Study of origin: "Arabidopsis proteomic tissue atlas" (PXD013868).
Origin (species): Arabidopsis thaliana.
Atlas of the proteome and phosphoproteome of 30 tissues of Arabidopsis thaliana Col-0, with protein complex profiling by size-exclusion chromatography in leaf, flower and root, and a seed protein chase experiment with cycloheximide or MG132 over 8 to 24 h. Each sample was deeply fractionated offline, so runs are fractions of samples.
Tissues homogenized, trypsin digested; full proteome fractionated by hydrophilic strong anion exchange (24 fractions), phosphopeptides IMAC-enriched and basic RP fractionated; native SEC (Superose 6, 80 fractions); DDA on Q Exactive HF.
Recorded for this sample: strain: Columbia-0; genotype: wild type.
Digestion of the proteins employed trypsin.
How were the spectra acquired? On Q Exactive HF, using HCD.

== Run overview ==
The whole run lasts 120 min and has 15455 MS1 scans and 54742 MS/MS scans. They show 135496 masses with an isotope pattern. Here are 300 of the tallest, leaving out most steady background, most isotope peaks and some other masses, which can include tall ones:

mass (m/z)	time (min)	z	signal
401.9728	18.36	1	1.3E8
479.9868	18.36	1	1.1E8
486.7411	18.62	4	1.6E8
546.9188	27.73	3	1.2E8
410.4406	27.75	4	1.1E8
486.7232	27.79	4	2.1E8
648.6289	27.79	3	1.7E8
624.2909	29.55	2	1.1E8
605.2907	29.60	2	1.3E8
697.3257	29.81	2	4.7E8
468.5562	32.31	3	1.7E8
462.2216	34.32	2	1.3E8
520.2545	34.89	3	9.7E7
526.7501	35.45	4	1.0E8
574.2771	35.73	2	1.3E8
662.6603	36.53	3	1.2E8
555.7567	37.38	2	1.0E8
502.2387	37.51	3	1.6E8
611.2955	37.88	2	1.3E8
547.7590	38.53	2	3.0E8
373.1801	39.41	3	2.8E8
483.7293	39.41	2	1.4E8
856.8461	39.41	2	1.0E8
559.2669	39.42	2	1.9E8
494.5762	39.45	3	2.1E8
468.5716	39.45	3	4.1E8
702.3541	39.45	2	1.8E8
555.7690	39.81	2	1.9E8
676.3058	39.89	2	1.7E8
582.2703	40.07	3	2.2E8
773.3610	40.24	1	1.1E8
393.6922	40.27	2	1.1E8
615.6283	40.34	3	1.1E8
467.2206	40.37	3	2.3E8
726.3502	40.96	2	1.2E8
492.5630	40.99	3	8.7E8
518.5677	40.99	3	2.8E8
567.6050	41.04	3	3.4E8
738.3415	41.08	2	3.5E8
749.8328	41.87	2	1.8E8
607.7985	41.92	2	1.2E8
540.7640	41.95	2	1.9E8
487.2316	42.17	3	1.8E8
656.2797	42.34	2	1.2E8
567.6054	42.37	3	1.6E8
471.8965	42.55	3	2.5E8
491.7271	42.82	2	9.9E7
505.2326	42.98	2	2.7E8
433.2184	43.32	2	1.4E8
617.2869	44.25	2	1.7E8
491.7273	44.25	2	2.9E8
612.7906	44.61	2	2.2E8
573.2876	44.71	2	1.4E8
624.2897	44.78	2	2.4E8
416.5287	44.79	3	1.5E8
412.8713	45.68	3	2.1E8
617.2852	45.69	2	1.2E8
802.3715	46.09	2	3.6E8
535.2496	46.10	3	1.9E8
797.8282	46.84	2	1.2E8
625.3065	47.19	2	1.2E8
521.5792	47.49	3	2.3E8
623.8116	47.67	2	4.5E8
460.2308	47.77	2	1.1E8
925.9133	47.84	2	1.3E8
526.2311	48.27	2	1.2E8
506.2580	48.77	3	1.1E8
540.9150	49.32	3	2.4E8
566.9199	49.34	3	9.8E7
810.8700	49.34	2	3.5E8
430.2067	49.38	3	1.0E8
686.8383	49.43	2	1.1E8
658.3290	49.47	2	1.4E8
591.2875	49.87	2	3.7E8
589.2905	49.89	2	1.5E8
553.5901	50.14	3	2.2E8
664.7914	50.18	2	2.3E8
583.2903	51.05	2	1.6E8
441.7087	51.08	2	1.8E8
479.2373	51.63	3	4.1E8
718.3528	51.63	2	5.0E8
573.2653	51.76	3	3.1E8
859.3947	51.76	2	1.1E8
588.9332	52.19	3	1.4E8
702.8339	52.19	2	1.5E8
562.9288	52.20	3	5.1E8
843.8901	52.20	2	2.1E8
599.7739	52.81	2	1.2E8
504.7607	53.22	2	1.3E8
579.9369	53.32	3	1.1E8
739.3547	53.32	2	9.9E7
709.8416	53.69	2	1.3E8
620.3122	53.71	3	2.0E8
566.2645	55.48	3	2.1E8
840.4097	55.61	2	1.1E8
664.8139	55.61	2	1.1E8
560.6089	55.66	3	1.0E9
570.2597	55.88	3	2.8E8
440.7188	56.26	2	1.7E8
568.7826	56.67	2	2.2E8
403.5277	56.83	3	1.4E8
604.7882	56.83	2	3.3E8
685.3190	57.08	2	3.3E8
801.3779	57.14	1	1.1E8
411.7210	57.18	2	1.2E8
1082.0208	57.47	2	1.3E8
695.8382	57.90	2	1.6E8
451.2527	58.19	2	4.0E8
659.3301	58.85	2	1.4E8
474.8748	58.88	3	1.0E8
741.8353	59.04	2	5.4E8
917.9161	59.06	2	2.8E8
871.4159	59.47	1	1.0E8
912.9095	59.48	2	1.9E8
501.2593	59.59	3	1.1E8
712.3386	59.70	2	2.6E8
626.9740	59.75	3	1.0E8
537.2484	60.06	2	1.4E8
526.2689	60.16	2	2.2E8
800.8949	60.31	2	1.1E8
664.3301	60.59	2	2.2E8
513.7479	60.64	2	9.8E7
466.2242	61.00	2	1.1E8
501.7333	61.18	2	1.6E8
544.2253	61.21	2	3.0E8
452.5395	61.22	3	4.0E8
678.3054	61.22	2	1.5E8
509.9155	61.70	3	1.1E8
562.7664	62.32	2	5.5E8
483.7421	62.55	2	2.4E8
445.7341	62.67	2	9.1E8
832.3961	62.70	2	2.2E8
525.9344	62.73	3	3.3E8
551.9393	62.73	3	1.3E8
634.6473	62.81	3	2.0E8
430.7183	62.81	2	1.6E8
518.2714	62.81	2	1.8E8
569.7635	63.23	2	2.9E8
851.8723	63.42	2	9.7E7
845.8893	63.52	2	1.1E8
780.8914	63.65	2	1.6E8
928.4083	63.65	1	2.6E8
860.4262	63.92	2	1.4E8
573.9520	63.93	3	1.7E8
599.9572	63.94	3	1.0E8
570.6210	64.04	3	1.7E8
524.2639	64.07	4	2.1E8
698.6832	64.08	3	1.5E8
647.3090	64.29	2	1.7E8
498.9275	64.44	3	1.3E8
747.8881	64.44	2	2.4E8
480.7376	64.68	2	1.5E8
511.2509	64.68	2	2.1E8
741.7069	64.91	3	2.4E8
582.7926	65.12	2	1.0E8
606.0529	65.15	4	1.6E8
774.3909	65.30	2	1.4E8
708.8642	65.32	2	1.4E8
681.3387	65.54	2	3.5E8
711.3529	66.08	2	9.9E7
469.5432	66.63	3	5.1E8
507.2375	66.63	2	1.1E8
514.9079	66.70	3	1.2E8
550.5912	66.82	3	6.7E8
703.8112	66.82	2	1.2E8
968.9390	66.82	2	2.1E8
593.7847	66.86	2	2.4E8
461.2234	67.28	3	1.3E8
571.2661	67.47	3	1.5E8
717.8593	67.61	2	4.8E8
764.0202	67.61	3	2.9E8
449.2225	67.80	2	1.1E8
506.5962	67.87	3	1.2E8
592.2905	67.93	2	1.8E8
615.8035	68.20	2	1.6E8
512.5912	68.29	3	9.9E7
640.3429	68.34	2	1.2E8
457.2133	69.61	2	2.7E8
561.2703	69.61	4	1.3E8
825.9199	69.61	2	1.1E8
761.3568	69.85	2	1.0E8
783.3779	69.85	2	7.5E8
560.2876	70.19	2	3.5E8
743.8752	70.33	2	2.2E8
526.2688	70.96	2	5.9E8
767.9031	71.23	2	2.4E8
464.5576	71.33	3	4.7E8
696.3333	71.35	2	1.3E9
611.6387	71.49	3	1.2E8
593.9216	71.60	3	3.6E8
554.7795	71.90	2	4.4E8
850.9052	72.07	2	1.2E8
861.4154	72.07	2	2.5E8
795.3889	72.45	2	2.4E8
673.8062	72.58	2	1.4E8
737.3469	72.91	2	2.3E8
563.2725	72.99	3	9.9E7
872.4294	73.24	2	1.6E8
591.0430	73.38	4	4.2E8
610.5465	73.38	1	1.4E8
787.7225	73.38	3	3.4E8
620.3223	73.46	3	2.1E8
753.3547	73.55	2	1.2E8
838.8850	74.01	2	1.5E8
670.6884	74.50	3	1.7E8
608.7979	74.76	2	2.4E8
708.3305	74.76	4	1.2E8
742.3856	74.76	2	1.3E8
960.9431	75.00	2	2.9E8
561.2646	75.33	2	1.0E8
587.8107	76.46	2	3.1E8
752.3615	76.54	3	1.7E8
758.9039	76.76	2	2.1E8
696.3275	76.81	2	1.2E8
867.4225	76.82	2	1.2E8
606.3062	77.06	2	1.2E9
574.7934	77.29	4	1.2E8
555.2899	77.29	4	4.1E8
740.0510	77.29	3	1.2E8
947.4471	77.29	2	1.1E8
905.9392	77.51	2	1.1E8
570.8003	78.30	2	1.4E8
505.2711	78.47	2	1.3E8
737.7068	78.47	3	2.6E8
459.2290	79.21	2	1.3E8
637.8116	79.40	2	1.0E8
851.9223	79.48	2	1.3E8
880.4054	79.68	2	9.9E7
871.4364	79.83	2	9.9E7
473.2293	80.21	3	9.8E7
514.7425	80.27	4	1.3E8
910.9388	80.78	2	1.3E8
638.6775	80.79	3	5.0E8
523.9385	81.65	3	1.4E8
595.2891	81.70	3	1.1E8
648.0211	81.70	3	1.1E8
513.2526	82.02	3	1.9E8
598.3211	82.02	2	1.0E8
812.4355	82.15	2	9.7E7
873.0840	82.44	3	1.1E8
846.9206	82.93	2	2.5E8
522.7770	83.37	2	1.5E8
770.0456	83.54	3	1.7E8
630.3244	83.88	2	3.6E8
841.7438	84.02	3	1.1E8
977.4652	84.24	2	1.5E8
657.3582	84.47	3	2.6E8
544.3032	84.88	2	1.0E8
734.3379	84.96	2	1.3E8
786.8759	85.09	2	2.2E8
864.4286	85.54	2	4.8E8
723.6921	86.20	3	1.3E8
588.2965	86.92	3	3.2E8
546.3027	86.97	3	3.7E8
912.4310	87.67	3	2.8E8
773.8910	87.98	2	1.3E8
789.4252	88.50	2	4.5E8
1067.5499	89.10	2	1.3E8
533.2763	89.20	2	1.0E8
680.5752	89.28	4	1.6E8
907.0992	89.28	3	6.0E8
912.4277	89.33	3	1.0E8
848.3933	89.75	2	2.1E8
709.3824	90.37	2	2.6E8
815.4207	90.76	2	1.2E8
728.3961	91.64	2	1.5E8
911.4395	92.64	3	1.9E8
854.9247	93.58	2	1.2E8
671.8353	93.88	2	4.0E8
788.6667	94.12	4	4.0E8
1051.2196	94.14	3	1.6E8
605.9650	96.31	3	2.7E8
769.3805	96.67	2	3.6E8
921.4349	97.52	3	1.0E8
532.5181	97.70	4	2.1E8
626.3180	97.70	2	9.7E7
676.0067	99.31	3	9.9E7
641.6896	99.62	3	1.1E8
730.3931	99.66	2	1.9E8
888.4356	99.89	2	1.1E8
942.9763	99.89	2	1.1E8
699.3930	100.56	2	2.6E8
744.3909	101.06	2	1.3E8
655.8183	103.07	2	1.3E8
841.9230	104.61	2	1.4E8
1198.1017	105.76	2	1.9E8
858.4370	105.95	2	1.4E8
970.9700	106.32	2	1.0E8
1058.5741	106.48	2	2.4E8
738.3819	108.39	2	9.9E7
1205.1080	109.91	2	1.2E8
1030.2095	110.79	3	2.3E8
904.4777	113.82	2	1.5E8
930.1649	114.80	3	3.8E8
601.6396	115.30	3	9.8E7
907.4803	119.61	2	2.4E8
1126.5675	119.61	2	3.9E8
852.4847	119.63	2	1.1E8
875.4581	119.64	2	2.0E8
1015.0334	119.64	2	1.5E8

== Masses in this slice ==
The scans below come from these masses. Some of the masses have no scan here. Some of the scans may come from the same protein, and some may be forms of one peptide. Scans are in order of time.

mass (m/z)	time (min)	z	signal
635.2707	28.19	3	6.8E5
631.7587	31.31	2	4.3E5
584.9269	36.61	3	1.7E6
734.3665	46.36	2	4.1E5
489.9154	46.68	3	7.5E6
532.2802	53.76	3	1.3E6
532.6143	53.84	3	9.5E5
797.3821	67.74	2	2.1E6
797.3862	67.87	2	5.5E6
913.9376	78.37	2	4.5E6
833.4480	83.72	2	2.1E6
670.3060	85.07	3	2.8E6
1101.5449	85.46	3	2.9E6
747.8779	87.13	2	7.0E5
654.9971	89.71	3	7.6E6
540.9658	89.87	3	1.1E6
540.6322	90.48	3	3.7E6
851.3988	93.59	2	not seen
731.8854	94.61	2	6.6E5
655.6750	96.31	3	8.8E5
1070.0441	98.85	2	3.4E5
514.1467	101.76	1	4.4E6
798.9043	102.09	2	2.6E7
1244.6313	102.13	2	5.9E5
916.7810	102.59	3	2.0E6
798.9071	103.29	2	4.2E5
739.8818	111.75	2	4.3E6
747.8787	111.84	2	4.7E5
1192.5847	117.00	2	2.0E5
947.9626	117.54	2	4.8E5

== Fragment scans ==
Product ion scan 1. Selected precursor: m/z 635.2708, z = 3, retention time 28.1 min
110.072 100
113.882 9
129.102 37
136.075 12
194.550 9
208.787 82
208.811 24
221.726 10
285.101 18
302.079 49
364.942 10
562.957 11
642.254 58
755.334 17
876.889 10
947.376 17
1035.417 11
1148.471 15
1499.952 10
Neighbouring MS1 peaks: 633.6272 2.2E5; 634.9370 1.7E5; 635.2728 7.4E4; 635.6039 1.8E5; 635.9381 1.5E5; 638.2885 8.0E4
Likeliest peptide: HM(+15.99)VEEINSSDMHSNEK at M+1 - 0.90
Source protein: hypothetical protein (At3g55160, A0A7G2ET22)
Fragment assignments: 110.072: immonium H | 642.254: b5 | 129.102: y1-H2O | 285.101: b2 | 755.334: b6 | 947.376: y8 | 1148.471: y10

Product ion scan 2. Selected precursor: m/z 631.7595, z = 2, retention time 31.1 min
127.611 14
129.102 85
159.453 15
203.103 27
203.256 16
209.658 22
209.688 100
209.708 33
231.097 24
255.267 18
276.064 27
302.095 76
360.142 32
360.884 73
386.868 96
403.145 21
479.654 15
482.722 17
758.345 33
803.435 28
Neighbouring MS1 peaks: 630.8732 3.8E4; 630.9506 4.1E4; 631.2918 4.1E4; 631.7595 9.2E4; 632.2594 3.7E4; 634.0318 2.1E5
Likeliest peptide: C(+57.02)DTQYEYQR - 0.90
Source protein: DnaJ heat shock amino-terminal domain protein (MFH8.9, Q9FGM2)
Fragment assignments: 758.345: y5 | 276.064: b2

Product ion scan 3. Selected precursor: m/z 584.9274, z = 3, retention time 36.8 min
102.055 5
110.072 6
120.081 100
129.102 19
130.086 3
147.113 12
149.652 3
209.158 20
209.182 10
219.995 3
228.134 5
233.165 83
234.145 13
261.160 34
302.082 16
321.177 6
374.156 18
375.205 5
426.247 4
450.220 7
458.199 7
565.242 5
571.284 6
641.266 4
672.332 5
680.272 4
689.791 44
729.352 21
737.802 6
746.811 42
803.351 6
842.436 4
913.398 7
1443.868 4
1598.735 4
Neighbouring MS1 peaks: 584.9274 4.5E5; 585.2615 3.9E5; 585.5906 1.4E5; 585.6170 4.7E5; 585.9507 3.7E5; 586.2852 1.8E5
Likeliest peptide: FLNPTNRDDDDESSK - 0.99
Source protein: Uncharacterized protein (At3g27880, A0A384KMP9)
Fragment assignments: 120.081: immonium F | 233.165: a2 | 689.791: y12(2+) | 746.811: y13(2+) | 261.160: b2 | 129.102: y1-H2O | 234.145: y2 | 147.113: y1 | 450.220: y4 | 803.351: y14(2+) | 321.177: y3 | 737.802: y13-H2O(2+) | 375.205: b3 | 228.134: LN internal | 565.242: y5 | 102.055: immonium E | 680.272: y6 | 641.266: y11(2+) | 130.086: y1-NH3

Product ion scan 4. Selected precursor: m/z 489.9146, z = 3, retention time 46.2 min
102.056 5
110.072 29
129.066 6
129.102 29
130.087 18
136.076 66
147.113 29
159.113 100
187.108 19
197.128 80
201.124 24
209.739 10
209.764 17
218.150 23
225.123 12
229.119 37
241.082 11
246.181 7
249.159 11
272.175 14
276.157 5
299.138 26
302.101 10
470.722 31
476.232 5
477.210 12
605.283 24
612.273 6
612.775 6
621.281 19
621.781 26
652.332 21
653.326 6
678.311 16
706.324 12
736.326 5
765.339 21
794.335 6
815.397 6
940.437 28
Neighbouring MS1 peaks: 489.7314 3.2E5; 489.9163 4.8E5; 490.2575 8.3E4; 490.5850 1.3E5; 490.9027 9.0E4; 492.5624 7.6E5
Likeliest peptide: SVEVIPHESDEVK - 0.90
Source protein: DnaJ heat shock amino-terminal domain protein (MFH8.9, Q9FGM2)
Fragment assignments: 159.113: a2 | 470.722: y8(2+) | 147.113: y1 | 110.072: immonium H | 129.102: y1-H2O | 940.437: y8 | 187.108: b2 | 130.087: y1-NH3 | 706.324: y6 | 246.181: y2 | 102.056: immonium E

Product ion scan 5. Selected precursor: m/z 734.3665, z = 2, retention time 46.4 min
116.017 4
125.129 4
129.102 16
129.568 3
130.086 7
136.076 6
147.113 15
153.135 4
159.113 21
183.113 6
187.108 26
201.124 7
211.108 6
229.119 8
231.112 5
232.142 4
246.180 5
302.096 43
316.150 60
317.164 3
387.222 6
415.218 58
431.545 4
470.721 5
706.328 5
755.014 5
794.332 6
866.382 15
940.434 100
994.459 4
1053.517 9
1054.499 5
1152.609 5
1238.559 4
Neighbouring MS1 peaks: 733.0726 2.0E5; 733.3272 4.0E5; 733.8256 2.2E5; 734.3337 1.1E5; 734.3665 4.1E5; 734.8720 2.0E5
Same neutral mass as scan 4, at another charge and at about the same time. Shared peaks include scan 4's b2, y1, y2, y6, y8 and y8(2+).
Likeliest peptide: SVEVIPHESDEVK - 0.99
Source protein: DnaJ heat shock amino-terminal domain protein (MFH8.9, Q9FGM2)
Fragment assignments: 940.434: y8 | 316.150: b3 | 415.218: b4 | 187.108: b2 | 159.113: a2 | 129.102: y1-H2O | 147.113: y1 | 1053.517: y9 | 229.119: VE internal | 201.124: VE-CO internal | 130.086: y1-NH3 | 211.108: VE-H2O internal | 387.222: a4 | 470.721: y8(2+) | 706.328: y6 | 246.180: y2

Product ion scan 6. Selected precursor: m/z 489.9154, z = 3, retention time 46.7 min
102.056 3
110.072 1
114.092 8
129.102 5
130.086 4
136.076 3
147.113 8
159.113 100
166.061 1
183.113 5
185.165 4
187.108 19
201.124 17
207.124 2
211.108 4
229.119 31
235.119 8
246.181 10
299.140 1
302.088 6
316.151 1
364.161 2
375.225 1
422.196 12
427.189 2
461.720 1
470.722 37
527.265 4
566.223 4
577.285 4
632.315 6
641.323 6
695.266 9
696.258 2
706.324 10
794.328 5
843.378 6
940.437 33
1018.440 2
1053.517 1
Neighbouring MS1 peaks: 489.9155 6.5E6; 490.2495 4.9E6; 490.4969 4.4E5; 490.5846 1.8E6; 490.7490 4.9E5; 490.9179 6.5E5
The same precursor as scan 4. Recurring here: scan 4's b2, y1, y2, y6, y8 and y8(2+).
Likeliest peptide: SVEVIPHESDEVK - 0.99
Source protein: DnaJ heat shock amino-terminal domain protein (MFH8.9, Q9FGM2)
Fragment assignments: 159.113: a2 | 470.722: y8(2+) | 940.437: y8 | 229.119: VE internal | 187.108: b2 | 201.124: VE-CO internal | 422.196: y7(2+) | 246.181: y2 | 706.324: y6 | 695.266: PHESDE internal | 147.113: y1 | 235.119: PH internal | 843.378: y7 | 632.315: y11-H2O(2+) | 641.323: y11(2+) | 129.102: y1-H2O | 211.108: VE-H2O internal | 577.285: y5 | 130.086: y1-NH3 | 527.265: y9(2+) | 566.223: PHESD internal | 102.056: immonium E | 207.124: PH-CO internal | 364.161: PHE internal | 110.072: immonium H | 316.151: b3 | 375.225: y3 | 1053.517: y9 | 461.720: y8-H2O(2+)

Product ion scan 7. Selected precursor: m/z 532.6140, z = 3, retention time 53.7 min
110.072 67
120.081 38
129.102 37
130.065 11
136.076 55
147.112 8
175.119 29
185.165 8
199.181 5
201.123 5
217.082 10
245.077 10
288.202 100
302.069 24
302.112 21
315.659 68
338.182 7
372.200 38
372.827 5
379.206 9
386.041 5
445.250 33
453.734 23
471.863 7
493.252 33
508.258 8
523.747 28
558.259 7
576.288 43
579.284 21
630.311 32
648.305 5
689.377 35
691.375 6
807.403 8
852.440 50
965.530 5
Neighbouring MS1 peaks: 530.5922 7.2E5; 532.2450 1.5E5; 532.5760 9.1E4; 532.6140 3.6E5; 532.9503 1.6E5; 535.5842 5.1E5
Likeliest peptide: HNIQHIYIMGGGVR at M+1 - 0.99
Source protein: Nucleoside hydrolase 3 (NSH3, Q8RY23)
Fragment assignments: 315.659: b5(2+) | 110.072: immonium H | 136.076: immonium Y | 852.440: y8 | 576.288: y6 | 372.200: b6(2+) | 689.377: y7 | 493.252: b4 | 445.250: y5 | 630.311: b5 | 175.119: y1 | 453.734: b7(2+) | 965.530: y9

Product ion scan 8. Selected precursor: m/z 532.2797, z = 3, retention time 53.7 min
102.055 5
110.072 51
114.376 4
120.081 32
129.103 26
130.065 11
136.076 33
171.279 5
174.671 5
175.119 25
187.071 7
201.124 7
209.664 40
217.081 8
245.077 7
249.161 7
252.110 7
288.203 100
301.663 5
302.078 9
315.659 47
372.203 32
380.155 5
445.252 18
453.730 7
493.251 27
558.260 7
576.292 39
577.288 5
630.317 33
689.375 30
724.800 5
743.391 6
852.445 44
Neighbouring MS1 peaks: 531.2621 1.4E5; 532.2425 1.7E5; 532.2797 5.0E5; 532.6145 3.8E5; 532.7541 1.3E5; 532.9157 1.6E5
Likeliest peptide: HNIQHIYIMGGGVR - 0.99
Source protein: Nucleoside hydrolase 3 (NSH3, Q8RY23)
Fragment assignments: 110.072: immonium H | 315.659: b5(2+) | 852.445: y8 | 576.292: y6 | 630.317: b5 | 136.076: immonium Y | 372.203: b6(2+) | 689.375: y7 | 493.251: b4 | 175.119: y1 | 445.252: y5 | 252.110: b2 | 453.730: b7(2+) | 743.391: b6

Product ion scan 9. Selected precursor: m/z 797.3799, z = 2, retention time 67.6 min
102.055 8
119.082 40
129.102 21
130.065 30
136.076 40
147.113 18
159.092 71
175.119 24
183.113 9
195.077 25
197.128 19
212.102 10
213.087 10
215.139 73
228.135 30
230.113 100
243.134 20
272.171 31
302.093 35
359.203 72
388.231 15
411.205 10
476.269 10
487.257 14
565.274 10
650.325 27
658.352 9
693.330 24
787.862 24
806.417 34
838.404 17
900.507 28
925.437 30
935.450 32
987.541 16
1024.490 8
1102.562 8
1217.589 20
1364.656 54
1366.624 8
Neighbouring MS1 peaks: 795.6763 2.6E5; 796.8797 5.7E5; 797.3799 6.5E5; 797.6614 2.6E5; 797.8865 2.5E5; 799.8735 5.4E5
Likeliest peptide: TQFDDSPVEVVETK - 0.90
Source protein: Urb2/Npa2 family protein (At4g30150, F4JPJ1)
Fragment assignments: 230.113: b2 | 1364.656: y12 | 900.507: y8 | 129.102: y1-H2O | 147.113: y1 | 987.541: y9 | 213.087: b2-NH3 | 476.269: y4 | 212.102: b2-H2O | 102.055: immonium E | 1102.562: y10

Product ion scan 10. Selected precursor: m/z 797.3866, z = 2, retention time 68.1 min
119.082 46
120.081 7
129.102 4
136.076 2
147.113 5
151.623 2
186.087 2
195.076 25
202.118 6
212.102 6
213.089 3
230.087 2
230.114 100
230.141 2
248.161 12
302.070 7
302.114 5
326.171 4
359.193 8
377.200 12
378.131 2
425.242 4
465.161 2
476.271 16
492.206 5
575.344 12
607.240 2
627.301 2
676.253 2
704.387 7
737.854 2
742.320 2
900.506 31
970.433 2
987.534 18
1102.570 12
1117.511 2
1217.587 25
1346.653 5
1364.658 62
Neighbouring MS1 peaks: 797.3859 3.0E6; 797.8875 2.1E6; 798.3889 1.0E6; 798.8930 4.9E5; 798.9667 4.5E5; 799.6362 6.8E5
The same precursor as scan 9. Shared peaks include that scan's b2, y1, y4, y8, y9, y10 and y12.
Likeliest peptide: TQFDDSPVEVVETK - 0.99
Source protein: Urb2/Npa2 family protein (At4g30150, F4JPJ1)
Fragment assignments: 230.114: b2 | 1364.658: y12 | 900.506: y8 | 1217.587: b11 | 987.534: y9 | 476.271: y4 | 1102.570: y10 | 575.344: y5 | 248.161: y2 | 377.200: y3 | 359.193: y3-H2O | 704.387: y6 | 120.081: immonium F | 212.102: b2-H2O | 202.118: a2 | 1346.653: y12-H2O | 147.113: y1 | 492.206: b4 | 326.171: PVE internal | 129.102: y1-H2O | 425.242: PVEV internal | 213.089: b2-NH3 | 465.161: FDDS internal | 607.240: b5 | 676.253: b6-H2O | 737.854: y13-H2O(2+) | 378.131: FDD internal

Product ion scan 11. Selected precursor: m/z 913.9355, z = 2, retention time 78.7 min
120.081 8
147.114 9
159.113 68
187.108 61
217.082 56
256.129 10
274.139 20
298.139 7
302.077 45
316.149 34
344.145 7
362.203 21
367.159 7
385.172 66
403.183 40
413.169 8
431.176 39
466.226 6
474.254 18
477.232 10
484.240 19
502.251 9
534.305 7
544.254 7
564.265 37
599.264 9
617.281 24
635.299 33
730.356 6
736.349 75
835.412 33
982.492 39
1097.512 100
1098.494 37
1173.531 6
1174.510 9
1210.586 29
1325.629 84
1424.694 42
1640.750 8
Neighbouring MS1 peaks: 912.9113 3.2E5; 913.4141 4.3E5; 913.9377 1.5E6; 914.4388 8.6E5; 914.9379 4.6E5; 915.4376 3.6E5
Likeliest peptide: SVSEVDIDFVTASDSQK - 0.99
Source protein: N6-mAMP deaminase (MAPDA, Q8LPL7)
Fragment assignments: 1097.512: y10 | 1325.629: y12 | 736.349: y7 | 159.113: a2 | 385.172: b4-H2O | 187.108: b2 | 217.082: SE internal | 1424.694: y13 | 403.183: b4 | 431.176: SEVD internal | 982.492: y9 | 564.265: y5 | 316.149: VSE internal | 635.299: y6 | 835.412: y8 | 1210.586: y11 | 617.281: b6 | 362.203: y3 | 274.139: b3 | 484.240: b5-H2O | 474.254: a5 | 477.232: y4 | 256.129: b3-H2O | 502.251: b5 | 147.114: y1 | 599.264: b6-H2O | 1640.750: y15 | 120.081: immonium F | 344.145: EVD internal | 298.139: VSE-H2O internal | 730.356: b7

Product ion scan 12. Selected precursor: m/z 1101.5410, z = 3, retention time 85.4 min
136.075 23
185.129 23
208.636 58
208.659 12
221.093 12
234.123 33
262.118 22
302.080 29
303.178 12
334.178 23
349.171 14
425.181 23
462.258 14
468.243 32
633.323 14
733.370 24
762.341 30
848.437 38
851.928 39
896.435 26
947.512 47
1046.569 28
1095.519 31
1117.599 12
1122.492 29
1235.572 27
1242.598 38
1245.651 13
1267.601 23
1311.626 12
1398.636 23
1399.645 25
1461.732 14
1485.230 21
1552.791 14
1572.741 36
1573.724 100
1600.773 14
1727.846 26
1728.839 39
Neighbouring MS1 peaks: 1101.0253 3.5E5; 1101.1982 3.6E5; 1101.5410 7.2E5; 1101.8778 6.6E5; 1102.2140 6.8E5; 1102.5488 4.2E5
Likeliest peptide: YGIPAGDLSDKPVSEAPGSSEQAVVSDIDTGIK - 0.90
Source protein: Transcription initiation factor TFIID subunit 1 (TAF1, Q8LRK9)
Fragment assignments: 947.512: y9 | 851.928: y17(2+) | 848.437: y8 | 1046.569: y10 | 136.075: immonium Y | 334.178: b3 | 1485.230: y30(2+) | 1600.773: b16 | 1461.732: y14 | 1245.651: y12 | 1117.599: y11 | 221.093: b2

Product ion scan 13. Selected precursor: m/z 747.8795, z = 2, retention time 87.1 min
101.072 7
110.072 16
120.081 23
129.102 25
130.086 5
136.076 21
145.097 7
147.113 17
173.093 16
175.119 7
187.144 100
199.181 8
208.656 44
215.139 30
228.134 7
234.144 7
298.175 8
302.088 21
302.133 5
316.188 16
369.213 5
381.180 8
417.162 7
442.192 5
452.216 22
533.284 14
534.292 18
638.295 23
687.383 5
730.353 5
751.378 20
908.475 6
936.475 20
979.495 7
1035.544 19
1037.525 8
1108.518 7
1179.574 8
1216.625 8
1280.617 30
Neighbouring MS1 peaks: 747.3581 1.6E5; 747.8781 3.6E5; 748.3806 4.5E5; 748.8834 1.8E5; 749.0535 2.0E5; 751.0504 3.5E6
Likeliest peptide: TITAEDILWAM(+15.99)SK - 0.99
Source protein: Nuclear transcription factor Y subunit B-9 (NFYB9, Q9SFD8)
Fragment assignments: 187.144: a2 | 215.139: b2 | 1280.617: y11 | 129.102: y1-H2O | 638.295: y5 | 452.216: y4 | 751.378: y6 | 147.113: y1 | 173.093: TA internal | 316.188: b3 | 1216.625: y11-CH4SO | 298.175: b3-H2O | 1179.574: y10 | 381.180: y3 | 145.097: TA-CO internal | 417.162: TAED internal | 234.144: y2 | 979.495: y8 | 1108.518: y9 | 302.133: TAE internal | 130.086: y1-NH3 | 687.383: y6-CH4SO | 369.213: b4-H2O

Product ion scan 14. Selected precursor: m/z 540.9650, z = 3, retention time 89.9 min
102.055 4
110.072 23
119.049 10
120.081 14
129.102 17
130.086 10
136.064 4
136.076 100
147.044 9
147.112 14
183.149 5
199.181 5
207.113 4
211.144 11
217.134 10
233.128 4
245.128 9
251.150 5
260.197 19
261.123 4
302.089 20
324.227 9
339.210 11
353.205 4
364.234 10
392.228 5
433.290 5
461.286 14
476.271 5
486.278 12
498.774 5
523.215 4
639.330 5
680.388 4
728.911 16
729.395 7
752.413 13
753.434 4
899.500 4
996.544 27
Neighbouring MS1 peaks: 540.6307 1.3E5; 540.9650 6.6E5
Likeliest peptide: YPLLHPFIYSELK at M+1 - 0.99
Source protein: hypothetical protein (At3g55160, A0A7G2ET22)
Fragment assignments: 136.076: immonium Y | 996.544: y8 | 110.072: immonium H | 260.197: y2 | 129.102: y1-H2O | 728.911: y12(2+) | 120.081: immonium F | 461.286: PLLH internal | 147.112: y1 | 752.413: y6 | 486.278: y12(3+) | 211.144: PL internal | 364.234: LLH internal | 130.086: y1-NH3 | 217.134: PF-CO internal | 245.128: PF internal | 324.227: PLL internal | 183.149: PL-CO internal | 639.330: y5 | 498.774: y8(2+) | 251.150: LH internal | 476.271: y4 | 102.055: immonium E | 233.128: a2 | 261.123: b2 | 680.388: y11(2+)

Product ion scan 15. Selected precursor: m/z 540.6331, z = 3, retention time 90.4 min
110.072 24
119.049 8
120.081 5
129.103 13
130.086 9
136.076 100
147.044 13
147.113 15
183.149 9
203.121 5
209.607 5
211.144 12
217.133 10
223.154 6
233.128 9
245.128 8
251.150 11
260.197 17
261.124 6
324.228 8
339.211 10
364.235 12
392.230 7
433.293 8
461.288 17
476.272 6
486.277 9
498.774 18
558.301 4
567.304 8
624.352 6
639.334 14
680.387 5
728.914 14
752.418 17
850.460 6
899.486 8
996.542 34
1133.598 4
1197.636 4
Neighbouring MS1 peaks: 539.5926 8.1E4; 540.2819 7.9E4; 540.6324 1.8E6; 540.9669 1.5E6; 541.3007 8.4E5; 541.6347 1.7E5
Likeliest peptide: YPLLHPFIYSELK - 0.99
Source protein: hypothetical protein (At3g55160, A0A7G2ET22)
Fragment assignments: 136.076: immonium Y | 996.542: y8 | 110.072: immonium H | 498.774: y8(2+) | 461.288: PLLH internal | 752.418: y6 | 260.197: y2 | 147.113: y1 | 639.334: y5 | 728.914: y12(2+) | 129.103: y1-H2O | 364.235: LLH internal | 211.144: PL internal | 251.150: LH internal | 217.133: PF-CO internal | 183.149: PL-CO internal | 233.128: a2 | 130.086: y1-NH3 | 486.277: y12(3+) | 567.304: y9(2+) | 899.486: y7 | 245.128: PF internal | 324.228: PLL internal | 223.154: LH-CO internal | 624.352: b5 | 850.460: b7-H2O | 476.272: y4 | 261.124: b2 | 120.081: immonium F | 680.387: y11(2+) | 1133.598: y9 | 558.301: y9-H2O(2+)

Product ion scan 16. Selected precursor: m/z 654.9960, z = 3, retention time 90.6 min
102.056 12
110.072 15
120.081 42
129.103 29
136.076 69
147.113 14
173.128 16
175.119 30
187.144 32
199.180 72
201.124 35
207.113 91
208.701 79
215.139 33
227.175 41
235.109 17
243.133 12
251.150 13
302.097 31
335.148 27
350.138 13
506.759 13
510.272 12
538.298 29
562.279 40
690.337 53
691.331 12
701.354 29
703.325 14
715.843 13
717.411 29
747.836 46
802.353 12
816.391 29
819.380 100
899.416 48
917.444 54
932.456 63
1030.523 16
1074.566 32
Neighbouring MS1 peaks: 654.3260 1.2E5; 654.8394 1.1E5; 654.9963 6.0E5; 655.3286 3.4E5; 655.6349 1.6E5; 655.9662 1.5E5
Likeliest peptide: HLSSLYDTLLEQNLC(+57.02)R at M+1 - 0.90
Source protein: 26S proteasome non-ATPase regulatory subunit 11 homolog (RPN6, Q9LP45)
Fragment assignments: 819.380: y6 | 199.180: LL-CO internal | 136.076: immonium Y | 932.456: y7 | 917.444: b8 | 690.337: y5 | 899.416: b8-H2O | 227.175: LL internal | 562.279: y4 | 201.124: LS internal | 215.139: TL internal | 187.144: TL-CO internal | 175.119: y1 | 538.298: b5 | 701.354: b6 | 816.391: b7 | 335.148: y2 | 1030.523: b9 | 173.128: LS-CO internal | 110.072: immonium H | 506.759: b9-H2O(2+) | 251.150: b2 | 102.056: immonium E | 243.133: LE internal | 802.353: y6-NH3

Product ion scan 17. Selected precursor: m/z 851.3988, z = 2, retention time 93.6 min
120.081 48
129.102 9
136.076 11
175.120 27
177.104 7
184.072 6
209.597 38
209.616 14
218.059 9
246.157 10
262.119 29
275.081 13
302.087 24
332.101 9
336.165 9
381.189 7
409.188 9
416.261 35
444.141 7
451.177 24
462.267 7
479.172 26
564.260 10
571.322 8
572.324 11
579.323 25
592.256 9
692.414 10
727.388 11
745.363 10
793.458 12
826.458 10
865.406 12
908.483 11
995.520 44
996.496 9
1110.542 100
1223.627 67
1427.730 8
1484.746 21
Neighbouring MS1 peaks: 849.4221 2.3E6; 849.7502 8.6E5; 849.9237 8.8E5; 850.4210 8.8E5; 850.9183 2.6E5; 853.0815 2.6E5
Likeliest peptide: GC(+57.02)GGFLDSDTLYGLAR - 0.99
Source protein: Nucleoside hydrolase 3 (NSH3, Q8RY23) (or a close relative)
Fragment assignments: 1110.542: y10 | 1223.627: y11 | 120.081: immonium F | 995.520: y9 | 416.261: y4 | 262.119: GGF internal | 175.120: y1 | 479.172: b5 | 579.323: y5 | 451.177: a5 | 1484.746: y14 | 275.081: b3 | 793.458: y7 | 136.076: immonium Y | 908.483: y8 | 564.260: a6 | 692.414: y6 | 246.157: y2 | 218.059: b2 | 332.101: b4 | 592.256: b6 | 1427.730: y13

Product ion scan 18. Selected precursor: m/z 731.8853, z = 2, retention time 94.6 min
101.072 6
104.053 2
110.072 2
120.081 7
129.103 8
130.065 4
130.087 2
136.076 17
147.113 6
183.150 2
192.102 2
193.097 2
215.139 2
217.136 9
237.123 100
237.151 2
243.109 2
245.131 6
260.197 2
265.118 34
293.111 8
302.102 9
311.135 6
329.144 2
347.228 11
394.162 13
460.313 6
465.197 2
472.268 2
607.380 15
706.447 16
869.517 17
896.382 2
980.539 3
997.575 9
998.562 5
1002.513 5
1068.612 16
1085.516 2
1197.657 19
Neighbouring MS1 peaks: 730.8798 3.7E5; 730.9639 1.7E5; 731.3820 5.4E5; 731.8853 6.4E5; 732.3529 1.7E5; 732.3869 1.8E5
Likeliest peptide: TYEAQYVFLSLK at M+1 - 0.99
Source protein: Nucleoside hydrolase 3 (NSH3, Q8RY23)
Fragment assignments: 237.123: a2 | 265.118: b2 | 1197.657: y10 | 136.076: immonium Y | 869.517: y7 | 1068.612: y9 | 706.447: y6 | 607.380: y5 | 394.162: b3 | 347.228: y3 | 997.575: y8 | 129.103: y1-H2O | 293.111: YE internal | 120.081: immonium F | 147.113: y1 | 460.313: y4 | 101.072: immonium Q | 311.135: EAQ-H2O internal | 980.539: y8-NH3 | 260.197: y2 | 329.144: EAQ internal | 465.197: b4 | 130.087: y1-NH3

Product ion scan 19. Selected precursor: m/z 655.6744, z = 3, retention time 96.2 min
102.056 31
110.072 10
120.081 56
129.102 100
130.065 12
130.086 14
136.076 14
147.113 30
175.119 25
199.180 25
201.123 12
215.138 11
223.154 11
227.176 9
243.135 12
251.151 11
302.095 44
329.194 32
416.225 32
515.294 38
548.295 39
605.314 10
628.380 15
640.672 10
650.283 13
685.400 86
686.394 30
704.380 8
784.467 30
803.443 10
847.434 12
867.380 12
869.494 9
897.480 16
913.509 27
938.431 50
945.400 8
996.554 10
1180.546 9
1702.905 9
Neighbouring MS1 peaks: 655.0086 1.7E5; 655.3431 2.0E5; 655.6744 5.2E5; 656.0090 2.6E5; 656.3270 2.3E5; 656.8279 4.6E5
Likeliest peptide: HPLMC(+57.02)LDAIEVGIVSGPR at M+1 - 0.98
Source protein: Peroxisomal fatty acid beta-oxidation multifunctional protein MFP2 (MFP2, Q9ZPI5)
Fragment assignments: 685.400: y7 | 938.431: b8 | 515.294: y5 | 329.194: y3 | 416.225: y4 | 102.056: immonium E | 784.467: y8 | 913.509: y9 | 175.119: y1 | 628.380: y6 | 867.380: b7 | 110.072: immonium H | 1180.546: b10

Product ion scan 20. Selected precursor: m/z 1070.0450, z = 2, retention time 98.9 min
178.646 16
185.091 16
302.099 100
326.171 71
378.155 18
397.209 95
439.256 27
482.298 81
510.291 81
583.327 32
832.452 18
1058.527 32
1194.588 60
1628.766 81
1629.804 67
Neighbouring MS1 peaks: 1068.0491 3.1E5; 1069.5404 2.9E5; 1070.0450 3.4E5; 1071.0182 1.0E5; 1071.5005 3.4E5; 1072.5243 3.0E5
Likeliest peptide: MKHESRASEVFDPLIYSK at M+2 - 0.35; or APLDLPDSATVADLQEAFHK at M+1 - 0.25
Another sequence also explains some of the peaks.
Source protein: Phytosulfokine receptor 1 (PSKR1, Q9ZVR7), if the peptide is right
Fragment assignments, assuming the first: 397.209: b3 | 510.291: y4 | 326.171: DPL internal | 439.256: DPLI internal

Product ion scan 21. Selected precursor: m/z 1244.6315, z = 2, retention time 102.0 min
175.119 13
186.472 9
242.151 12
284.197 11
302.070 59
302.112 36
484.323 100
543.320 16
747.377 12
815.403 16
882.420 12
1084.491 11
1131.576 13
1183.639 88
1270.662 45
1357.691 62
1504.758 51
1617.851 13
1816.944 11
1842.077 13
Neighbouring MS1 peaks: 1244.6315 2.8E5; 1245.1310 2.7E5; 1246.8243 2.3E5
Likeliest peptide: GLIQSDQELFSSPDASDTLPLVR - 0.90
Source protein: Peroxidase 37 (PER37, Q9LDN9)
Fragment assignments: 484.323: y4 | 1183.639: y11 | 1357.691: y13 | 1504.758: y14 | 1270.662: y12 | 1131.576: b10 | 1617.851: y15 | 175.119: y1 | 242.151: IQ internal | 284.197: b3

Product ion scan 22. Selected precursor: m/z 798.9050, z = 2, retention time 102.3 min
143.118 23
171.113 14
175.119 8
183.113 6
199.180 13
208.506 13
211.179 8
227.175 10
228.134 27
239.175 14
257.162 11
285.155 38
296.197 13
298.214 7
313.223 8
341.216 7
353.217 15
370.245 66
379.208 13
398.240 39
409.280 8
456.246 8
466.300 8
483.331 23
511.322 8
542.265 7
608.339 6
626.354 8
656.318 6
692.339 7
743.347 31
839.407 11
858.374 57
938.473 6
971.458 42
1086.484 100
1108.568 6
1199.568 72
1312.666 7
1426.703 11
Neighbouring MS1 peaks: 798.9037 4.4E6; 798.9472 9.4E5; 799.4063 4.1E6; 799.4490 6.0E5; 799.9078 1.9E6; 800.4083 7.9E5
Likeliest peptide: GLGGLLDIDSNYGFR - 0.99
Source protein: Nucleoside hydrolase 3 (NSH3, Q8RY23)
Fragment assignments: 1086.484: y9 | 1199.568: y10 | 370.245: a5 | 858.374: y7 | 971.458: y8 | 398.240: b5 | 285.155: b4 | 743.347: y6 | 228.134: b3 | 143.118: a2 | 483.331: a6 | 171.113: b2 | 379.208: y3 | 199.180: LL-CO internal | 257.162: a4 | 1426.703: y13 | 227.175: LL internal | 626.354: b7 | 511.322: b6 | 175.119: y1 | 341.216: LGGL internal | 656.318: y5 | 608.339: b7-H2O

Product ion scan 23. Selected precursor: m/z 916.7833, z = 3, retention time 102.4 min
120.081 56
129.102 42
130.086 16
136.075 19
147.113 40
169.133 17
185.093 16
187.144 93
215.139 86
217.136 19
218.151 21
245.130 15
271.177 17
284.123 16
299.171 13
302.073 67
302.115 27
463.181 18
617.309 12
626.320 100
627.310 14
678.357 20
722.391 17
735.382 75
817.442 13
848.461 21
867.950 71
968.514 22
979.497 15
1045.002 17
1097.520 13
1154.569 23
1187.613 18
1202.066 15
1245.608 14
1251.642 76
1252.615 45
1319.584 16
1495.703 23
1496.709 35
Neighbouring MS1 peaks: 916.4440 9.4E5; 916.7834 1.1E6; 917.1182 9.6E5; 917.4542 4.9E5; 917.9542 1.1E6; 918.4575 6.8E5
Likeliest peptide: LMEGEHVGPFNLGNPGEFTM(+15.99)LELAK at M+2 - 0.90
Source protein: UDP-glucuronic acid decarboxylase 2 (UXS2, Q9LZI2) (or a close relative)
Fragment assignments: 626.320: y11(2+) | 1251.642: y11 | 120.081: immonium F | 129.102: y1-H2O | 147.113: y1 | 1496.709: b14+i | 1495.703: b14 | 1154.569: y10 | 968.514: y8 | 218.151: y2 | 217.136: a2 | 130.086: y1-NH3 | 284.123: PGE internal | 245.130: b2 | 1097.520: b10 | 617.309: y11-H2O(2+)

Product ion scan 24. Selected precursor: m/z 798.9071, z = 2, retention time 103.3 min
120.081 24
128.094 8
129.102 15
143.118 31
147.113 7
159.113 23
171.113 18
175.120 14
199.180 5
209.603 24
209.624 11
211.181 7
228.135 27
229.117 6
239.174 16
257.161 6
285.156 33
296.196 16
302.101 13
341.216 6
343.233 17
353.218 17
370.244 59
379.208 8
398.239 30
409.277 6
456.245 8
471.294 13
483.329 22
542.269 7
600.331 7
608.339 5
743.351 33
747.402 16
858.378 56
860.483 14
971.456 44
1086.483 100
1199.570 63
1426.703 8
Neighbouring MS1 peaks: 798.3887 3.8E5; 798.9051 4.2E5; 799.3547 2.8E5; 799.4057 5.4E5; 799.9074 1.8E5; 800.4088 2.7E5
The same precursor as scan 22. The peaks in common include that scan's y1, y3, y6, y7, y8, y9, y10 and y13.
Likeliest peptide: GLGGLLDIDSNYGFR - 0.99
Source protein: Nucleoside hydrolase 3 (NSH3, Q8RY23)
Fragment assignments: 1086.483: y9 | 1199.570: y10 | 370.244: a5 | 858.378: y7 | 971.456: y8 | 743.351: y6 | 285.156: b4 | 143.118: a2 | 398.239: b5 | 228.135: b3 | 120.081: immonium F | 171.113: b2 | 175.120: y1 | 379.208: y3 | 1426.703: y13 | 542.269: y4 | 257.161: a4 | 341.216: LGGL internal | 229.117: LD internal | 608.339: b7-H2O

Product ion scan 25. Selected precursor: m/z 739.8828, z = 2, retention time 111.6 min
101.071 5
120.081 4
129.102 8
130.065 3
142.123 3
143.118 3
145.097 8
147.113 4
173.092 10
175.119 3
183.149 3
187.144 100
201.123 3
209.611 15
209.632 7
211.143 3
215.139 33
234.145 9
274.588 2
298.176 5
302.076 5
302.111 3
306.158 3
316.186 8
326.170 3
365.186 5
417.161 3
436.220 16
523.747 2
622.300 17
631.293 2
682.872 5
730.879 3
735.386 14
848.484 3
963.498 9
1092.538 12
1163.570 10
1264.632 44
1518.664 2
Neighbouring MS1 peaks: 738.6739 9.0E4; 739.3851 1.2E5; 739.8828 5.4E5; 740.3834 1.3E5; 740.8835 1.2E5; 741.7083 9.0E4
Compared with scan 13, the neutral mass is about 15.99 Da lighter. Shared peaks include scan 13's b2, b3, y1 and y2. Moved by the same mass: scan 13's y3 to 365.186, y4 to 436.220, y5 to 622.300, y6 to 735.386, y8 to 963.498.
Likeliest peptide: TITAEDILWAMSK - 0.99
Source protein: Nuclear transcription factor Y subunit B-9 (NFYB9, Q9SFD8)
Fragment assignments: 187.144: a2 | 1264.632: y11 | 215.139: b2 | 622.300: y5 | 436.220: y4 | 735.386: y6 | 1092.538: y9 | 1163.570: y10 | 173.092: TA internal | 963.498: y8 | 234.145: y2 | 129.102: y1-H2O | 145.097: TA-CO internal | 316.186: b3 | 365.186: y3 | 298.176: b3-H2O | 147.113: y1 | 730.879: precursor-H2O(2+) | 417.161: TAED internal | 631.293: b6

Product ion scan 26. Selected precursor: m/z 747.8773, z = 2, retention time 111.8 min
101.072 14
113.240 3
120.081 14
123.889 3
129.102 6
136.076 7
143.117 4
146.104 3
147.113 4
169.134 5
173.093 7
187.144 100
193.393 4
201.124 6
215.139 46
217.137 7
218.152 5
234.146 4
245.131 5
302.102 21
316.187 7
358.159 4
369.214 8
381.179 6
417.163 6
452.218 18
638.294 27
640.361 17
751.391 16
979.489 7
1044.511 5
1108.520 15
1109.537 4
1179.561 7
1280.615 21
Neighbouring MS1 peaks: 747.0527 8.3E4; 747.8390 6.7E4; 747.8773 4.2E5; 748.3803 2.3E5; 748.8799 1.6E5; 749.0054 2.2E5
Same precursor as scan 13, but 25 min later. The peaks in common include scan 13's y2, y3, y4, y5, y8, y9, y10 and y11.
Likeliest peptide: TITAEDILWAM(+15.99)SK - 0.99
Source protein: Nuclear transcription factor Y subunit B-9 (NFYB9, Q9SFD8)
Fragment assignments: 187.144: a2 | 215.139: b2 | 638.294: y5 | 1280.615: y11 | 452.218: y4 | 1108.520: y9 | 369.214: b4-H2O | 979.489: y8 | 173.093: TA internal | 316.187: b3 | 1179.561: y10 | 417.163: TAED internal | 129.102: y1-H2O | 381.179: y3 | 147.113: y1 | 234.146: y2 | 358.159: EDI internal

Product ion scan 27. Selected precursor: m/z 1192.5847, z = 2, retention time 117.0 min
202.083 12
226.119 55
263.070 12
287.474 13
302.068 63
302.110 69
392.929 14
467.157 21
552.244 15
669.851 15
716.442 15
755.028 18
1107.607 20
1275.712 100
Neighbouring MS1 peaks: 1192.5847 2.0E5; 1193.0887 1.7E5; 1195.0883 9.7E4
Likeliest peptide: GFM(+15.99)DLAN(+0.98)DNLPAPFFTLNQLK at M+1 - 0.30; or GFM(+15.99)DLANDN(+0.98)LPAPFFTLNQLK at M+1 - 0.30
Source protein: Peroxidase 37 (PER37, Q9LDN9), if the peptide is right
Fragment assignments, assuming the first: 1275.712: y11 | 467.157: b4 | 1107.607: y9 | 716.442: y6

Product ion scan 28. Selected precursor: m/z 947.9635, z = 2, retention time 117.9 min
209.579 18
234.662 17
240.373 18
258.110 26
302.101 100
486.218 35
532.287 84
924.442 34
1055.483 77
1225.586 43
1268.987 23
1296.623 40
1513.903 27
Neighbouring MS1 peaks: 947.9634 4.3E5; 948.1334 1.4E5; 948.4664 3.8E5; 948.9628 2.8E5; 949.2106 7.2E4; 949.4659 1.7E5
Likeliest peptide: AADLDIAGIMGMGFPPYR - 0.90
Source protein: Peroxisomal fatty acid beta-oxidation multifunctional protein MFP2 (MFP2, Q9ZPI5)
Fragment assignments: 532.287: y4 | 1055.483: y9 | 1225.586: y11 | 1296.623: y12 | 486.218: b5 | 924.442: y8 | 258.110: b3

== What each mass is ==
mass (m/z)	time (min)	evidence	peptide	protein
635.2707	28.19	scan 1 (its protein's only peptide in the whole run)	HM(+15.99)VEEINSSDMHSNEK at M+1	hypothetical protein (A0A7G2ET22) (rests on one peptide)
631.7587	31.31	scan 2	C(+57.02)DTQYEYQR	MFH8.9
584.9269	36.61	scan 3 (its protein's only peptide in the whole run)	FLNPTNRDDDDESSK	Uncharacterized protein (A0A384KMP9) (rests on one peptide)
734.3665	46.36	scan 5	SVEVIPHESDEVK	MFH8.9
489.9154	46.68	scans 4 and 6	SVEVIPHESDEVK	MFH8.9
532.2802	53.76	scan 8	HNIQHIYIMGGGVR	NSH3
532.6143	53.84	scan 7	HNIQHIYIMGGGVR at M+1	NSH3
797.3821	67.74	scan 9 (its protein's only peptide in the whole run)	TQFDDSPVEVVETK	Urb2/Npa2 family protein (F4JPJ1) (rests on one peptide)
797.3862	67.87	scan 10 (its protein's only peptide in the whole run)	TQFDDSPVEVVETK	Urb2/Npa2 family protein (F4JPJ1) (rests on one peptide)
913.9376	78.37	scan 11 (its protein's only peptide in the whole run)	SVSEVDIDFVTASDSQK	MAPDA (rests on one peptide)
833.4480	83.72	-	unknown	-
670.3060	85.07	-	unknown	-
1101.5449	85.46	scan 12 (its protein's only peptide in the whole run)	YGIPAGDLSDKPVSEAPGSSEQAVVSDIDTGIK	TAF1 (rests on one peptide)
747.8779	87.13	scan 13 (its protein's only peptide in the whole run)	TITAEDILWAM(+15.99)SK	NFYB9 (rests on one peptide)
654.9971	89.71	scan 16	HLSSLYDTLLEQNLC(+57.02)R at M+1	RPN6
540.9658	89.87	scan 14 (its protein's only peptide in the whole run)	YPLLHPFIYSELK at M+1	hypothetical protein (A0A7G2ET22) (rests on one peptide)
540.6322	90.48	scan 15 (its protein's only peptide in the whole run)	YPLLHPFIYSELK	hypothetical protein (A0A7G2ET22) (rests on one peptide)
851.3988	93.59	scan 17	GC(+57.02)GGFLDSDTLYGLAR	NSH3 (or a close relative)
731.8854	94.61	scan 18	TYEAQYVFLSLK at M+1	NSH3
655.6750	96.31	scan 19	HPLMC(+57.02)LDAIEVGIVSGPR at M+1	MFP2
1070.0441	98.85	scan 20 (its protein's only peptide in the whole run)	MKHESRASEVFDPLIYSK at M+2 (only a guess)	PSKR1, if the peptide is right (rests on one peptide)
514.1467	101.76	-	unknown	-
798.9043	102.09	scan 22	GLGGLLDIDSNYGFR	NSH3
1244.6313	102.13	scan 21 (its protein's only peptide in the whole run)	GLIQSDQELFSSPDASDTLPLVR	PER37 (rests on one peptide)
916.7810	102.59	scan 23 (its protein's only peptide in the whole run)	LMEGEHVGPFNLGNPGEFTM(+15.99)LELAK at M+2	UXS2 (or a close relative) (rests on one peptide)
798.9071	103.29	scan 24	GLGGLLDIDSNYGFR	NSH3
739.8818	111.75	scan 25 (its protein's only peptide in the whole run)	TITAEDILWAMSK	NFYB9 (rests on one peptide)
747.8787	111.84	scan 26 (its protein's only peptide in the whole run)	TITAEDILWAM(+15.99)SK	NFYB9 (rests on one peptide)
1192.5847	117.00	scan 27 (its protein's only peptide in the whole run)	GFM(+15.99)DLAN(+0.98)DNLPAPFFTLNQLK at M+1 (only a guess)	PER37, if the peptide is right (rests on one peptide)
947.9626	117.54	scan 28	AADLDIAGIMGMGFPPYR	MFP2

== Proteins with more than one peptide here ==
- Scans 1, 14 and 15: 2 peptides of hypothetical protein (At3g55160, A0A7G2ET22). These scans cover residues 1243-1258 and 1352-1364 of its 2130 residues.
- Scans 2, 4, 5 and 6: 2 peptides of DnaJ heat shock amino-terminal domain protein (MFH8.9, Q9FGM2). These scans cover residues 211-219 and 463-475 of its 755 residues.
- Scans 7, 8, 17, 18, 22 and 24: 4 peptides of Nucleoside hydrolase 3 (NSH3, Q8RY23). These scans cover residues 139-153, 208-221, 308-319 and 601-616 of its 890 residues. 1 of the peptides could also come from a close relative.
- Scans 19 and 28: 2 peptides of Peroxisomal fatty acid beta-oxidation multifunctional protein MFP2 (MFP2, Q9ZPI5). These scans cover residues 247-264 and 651-668 of its 725 residues.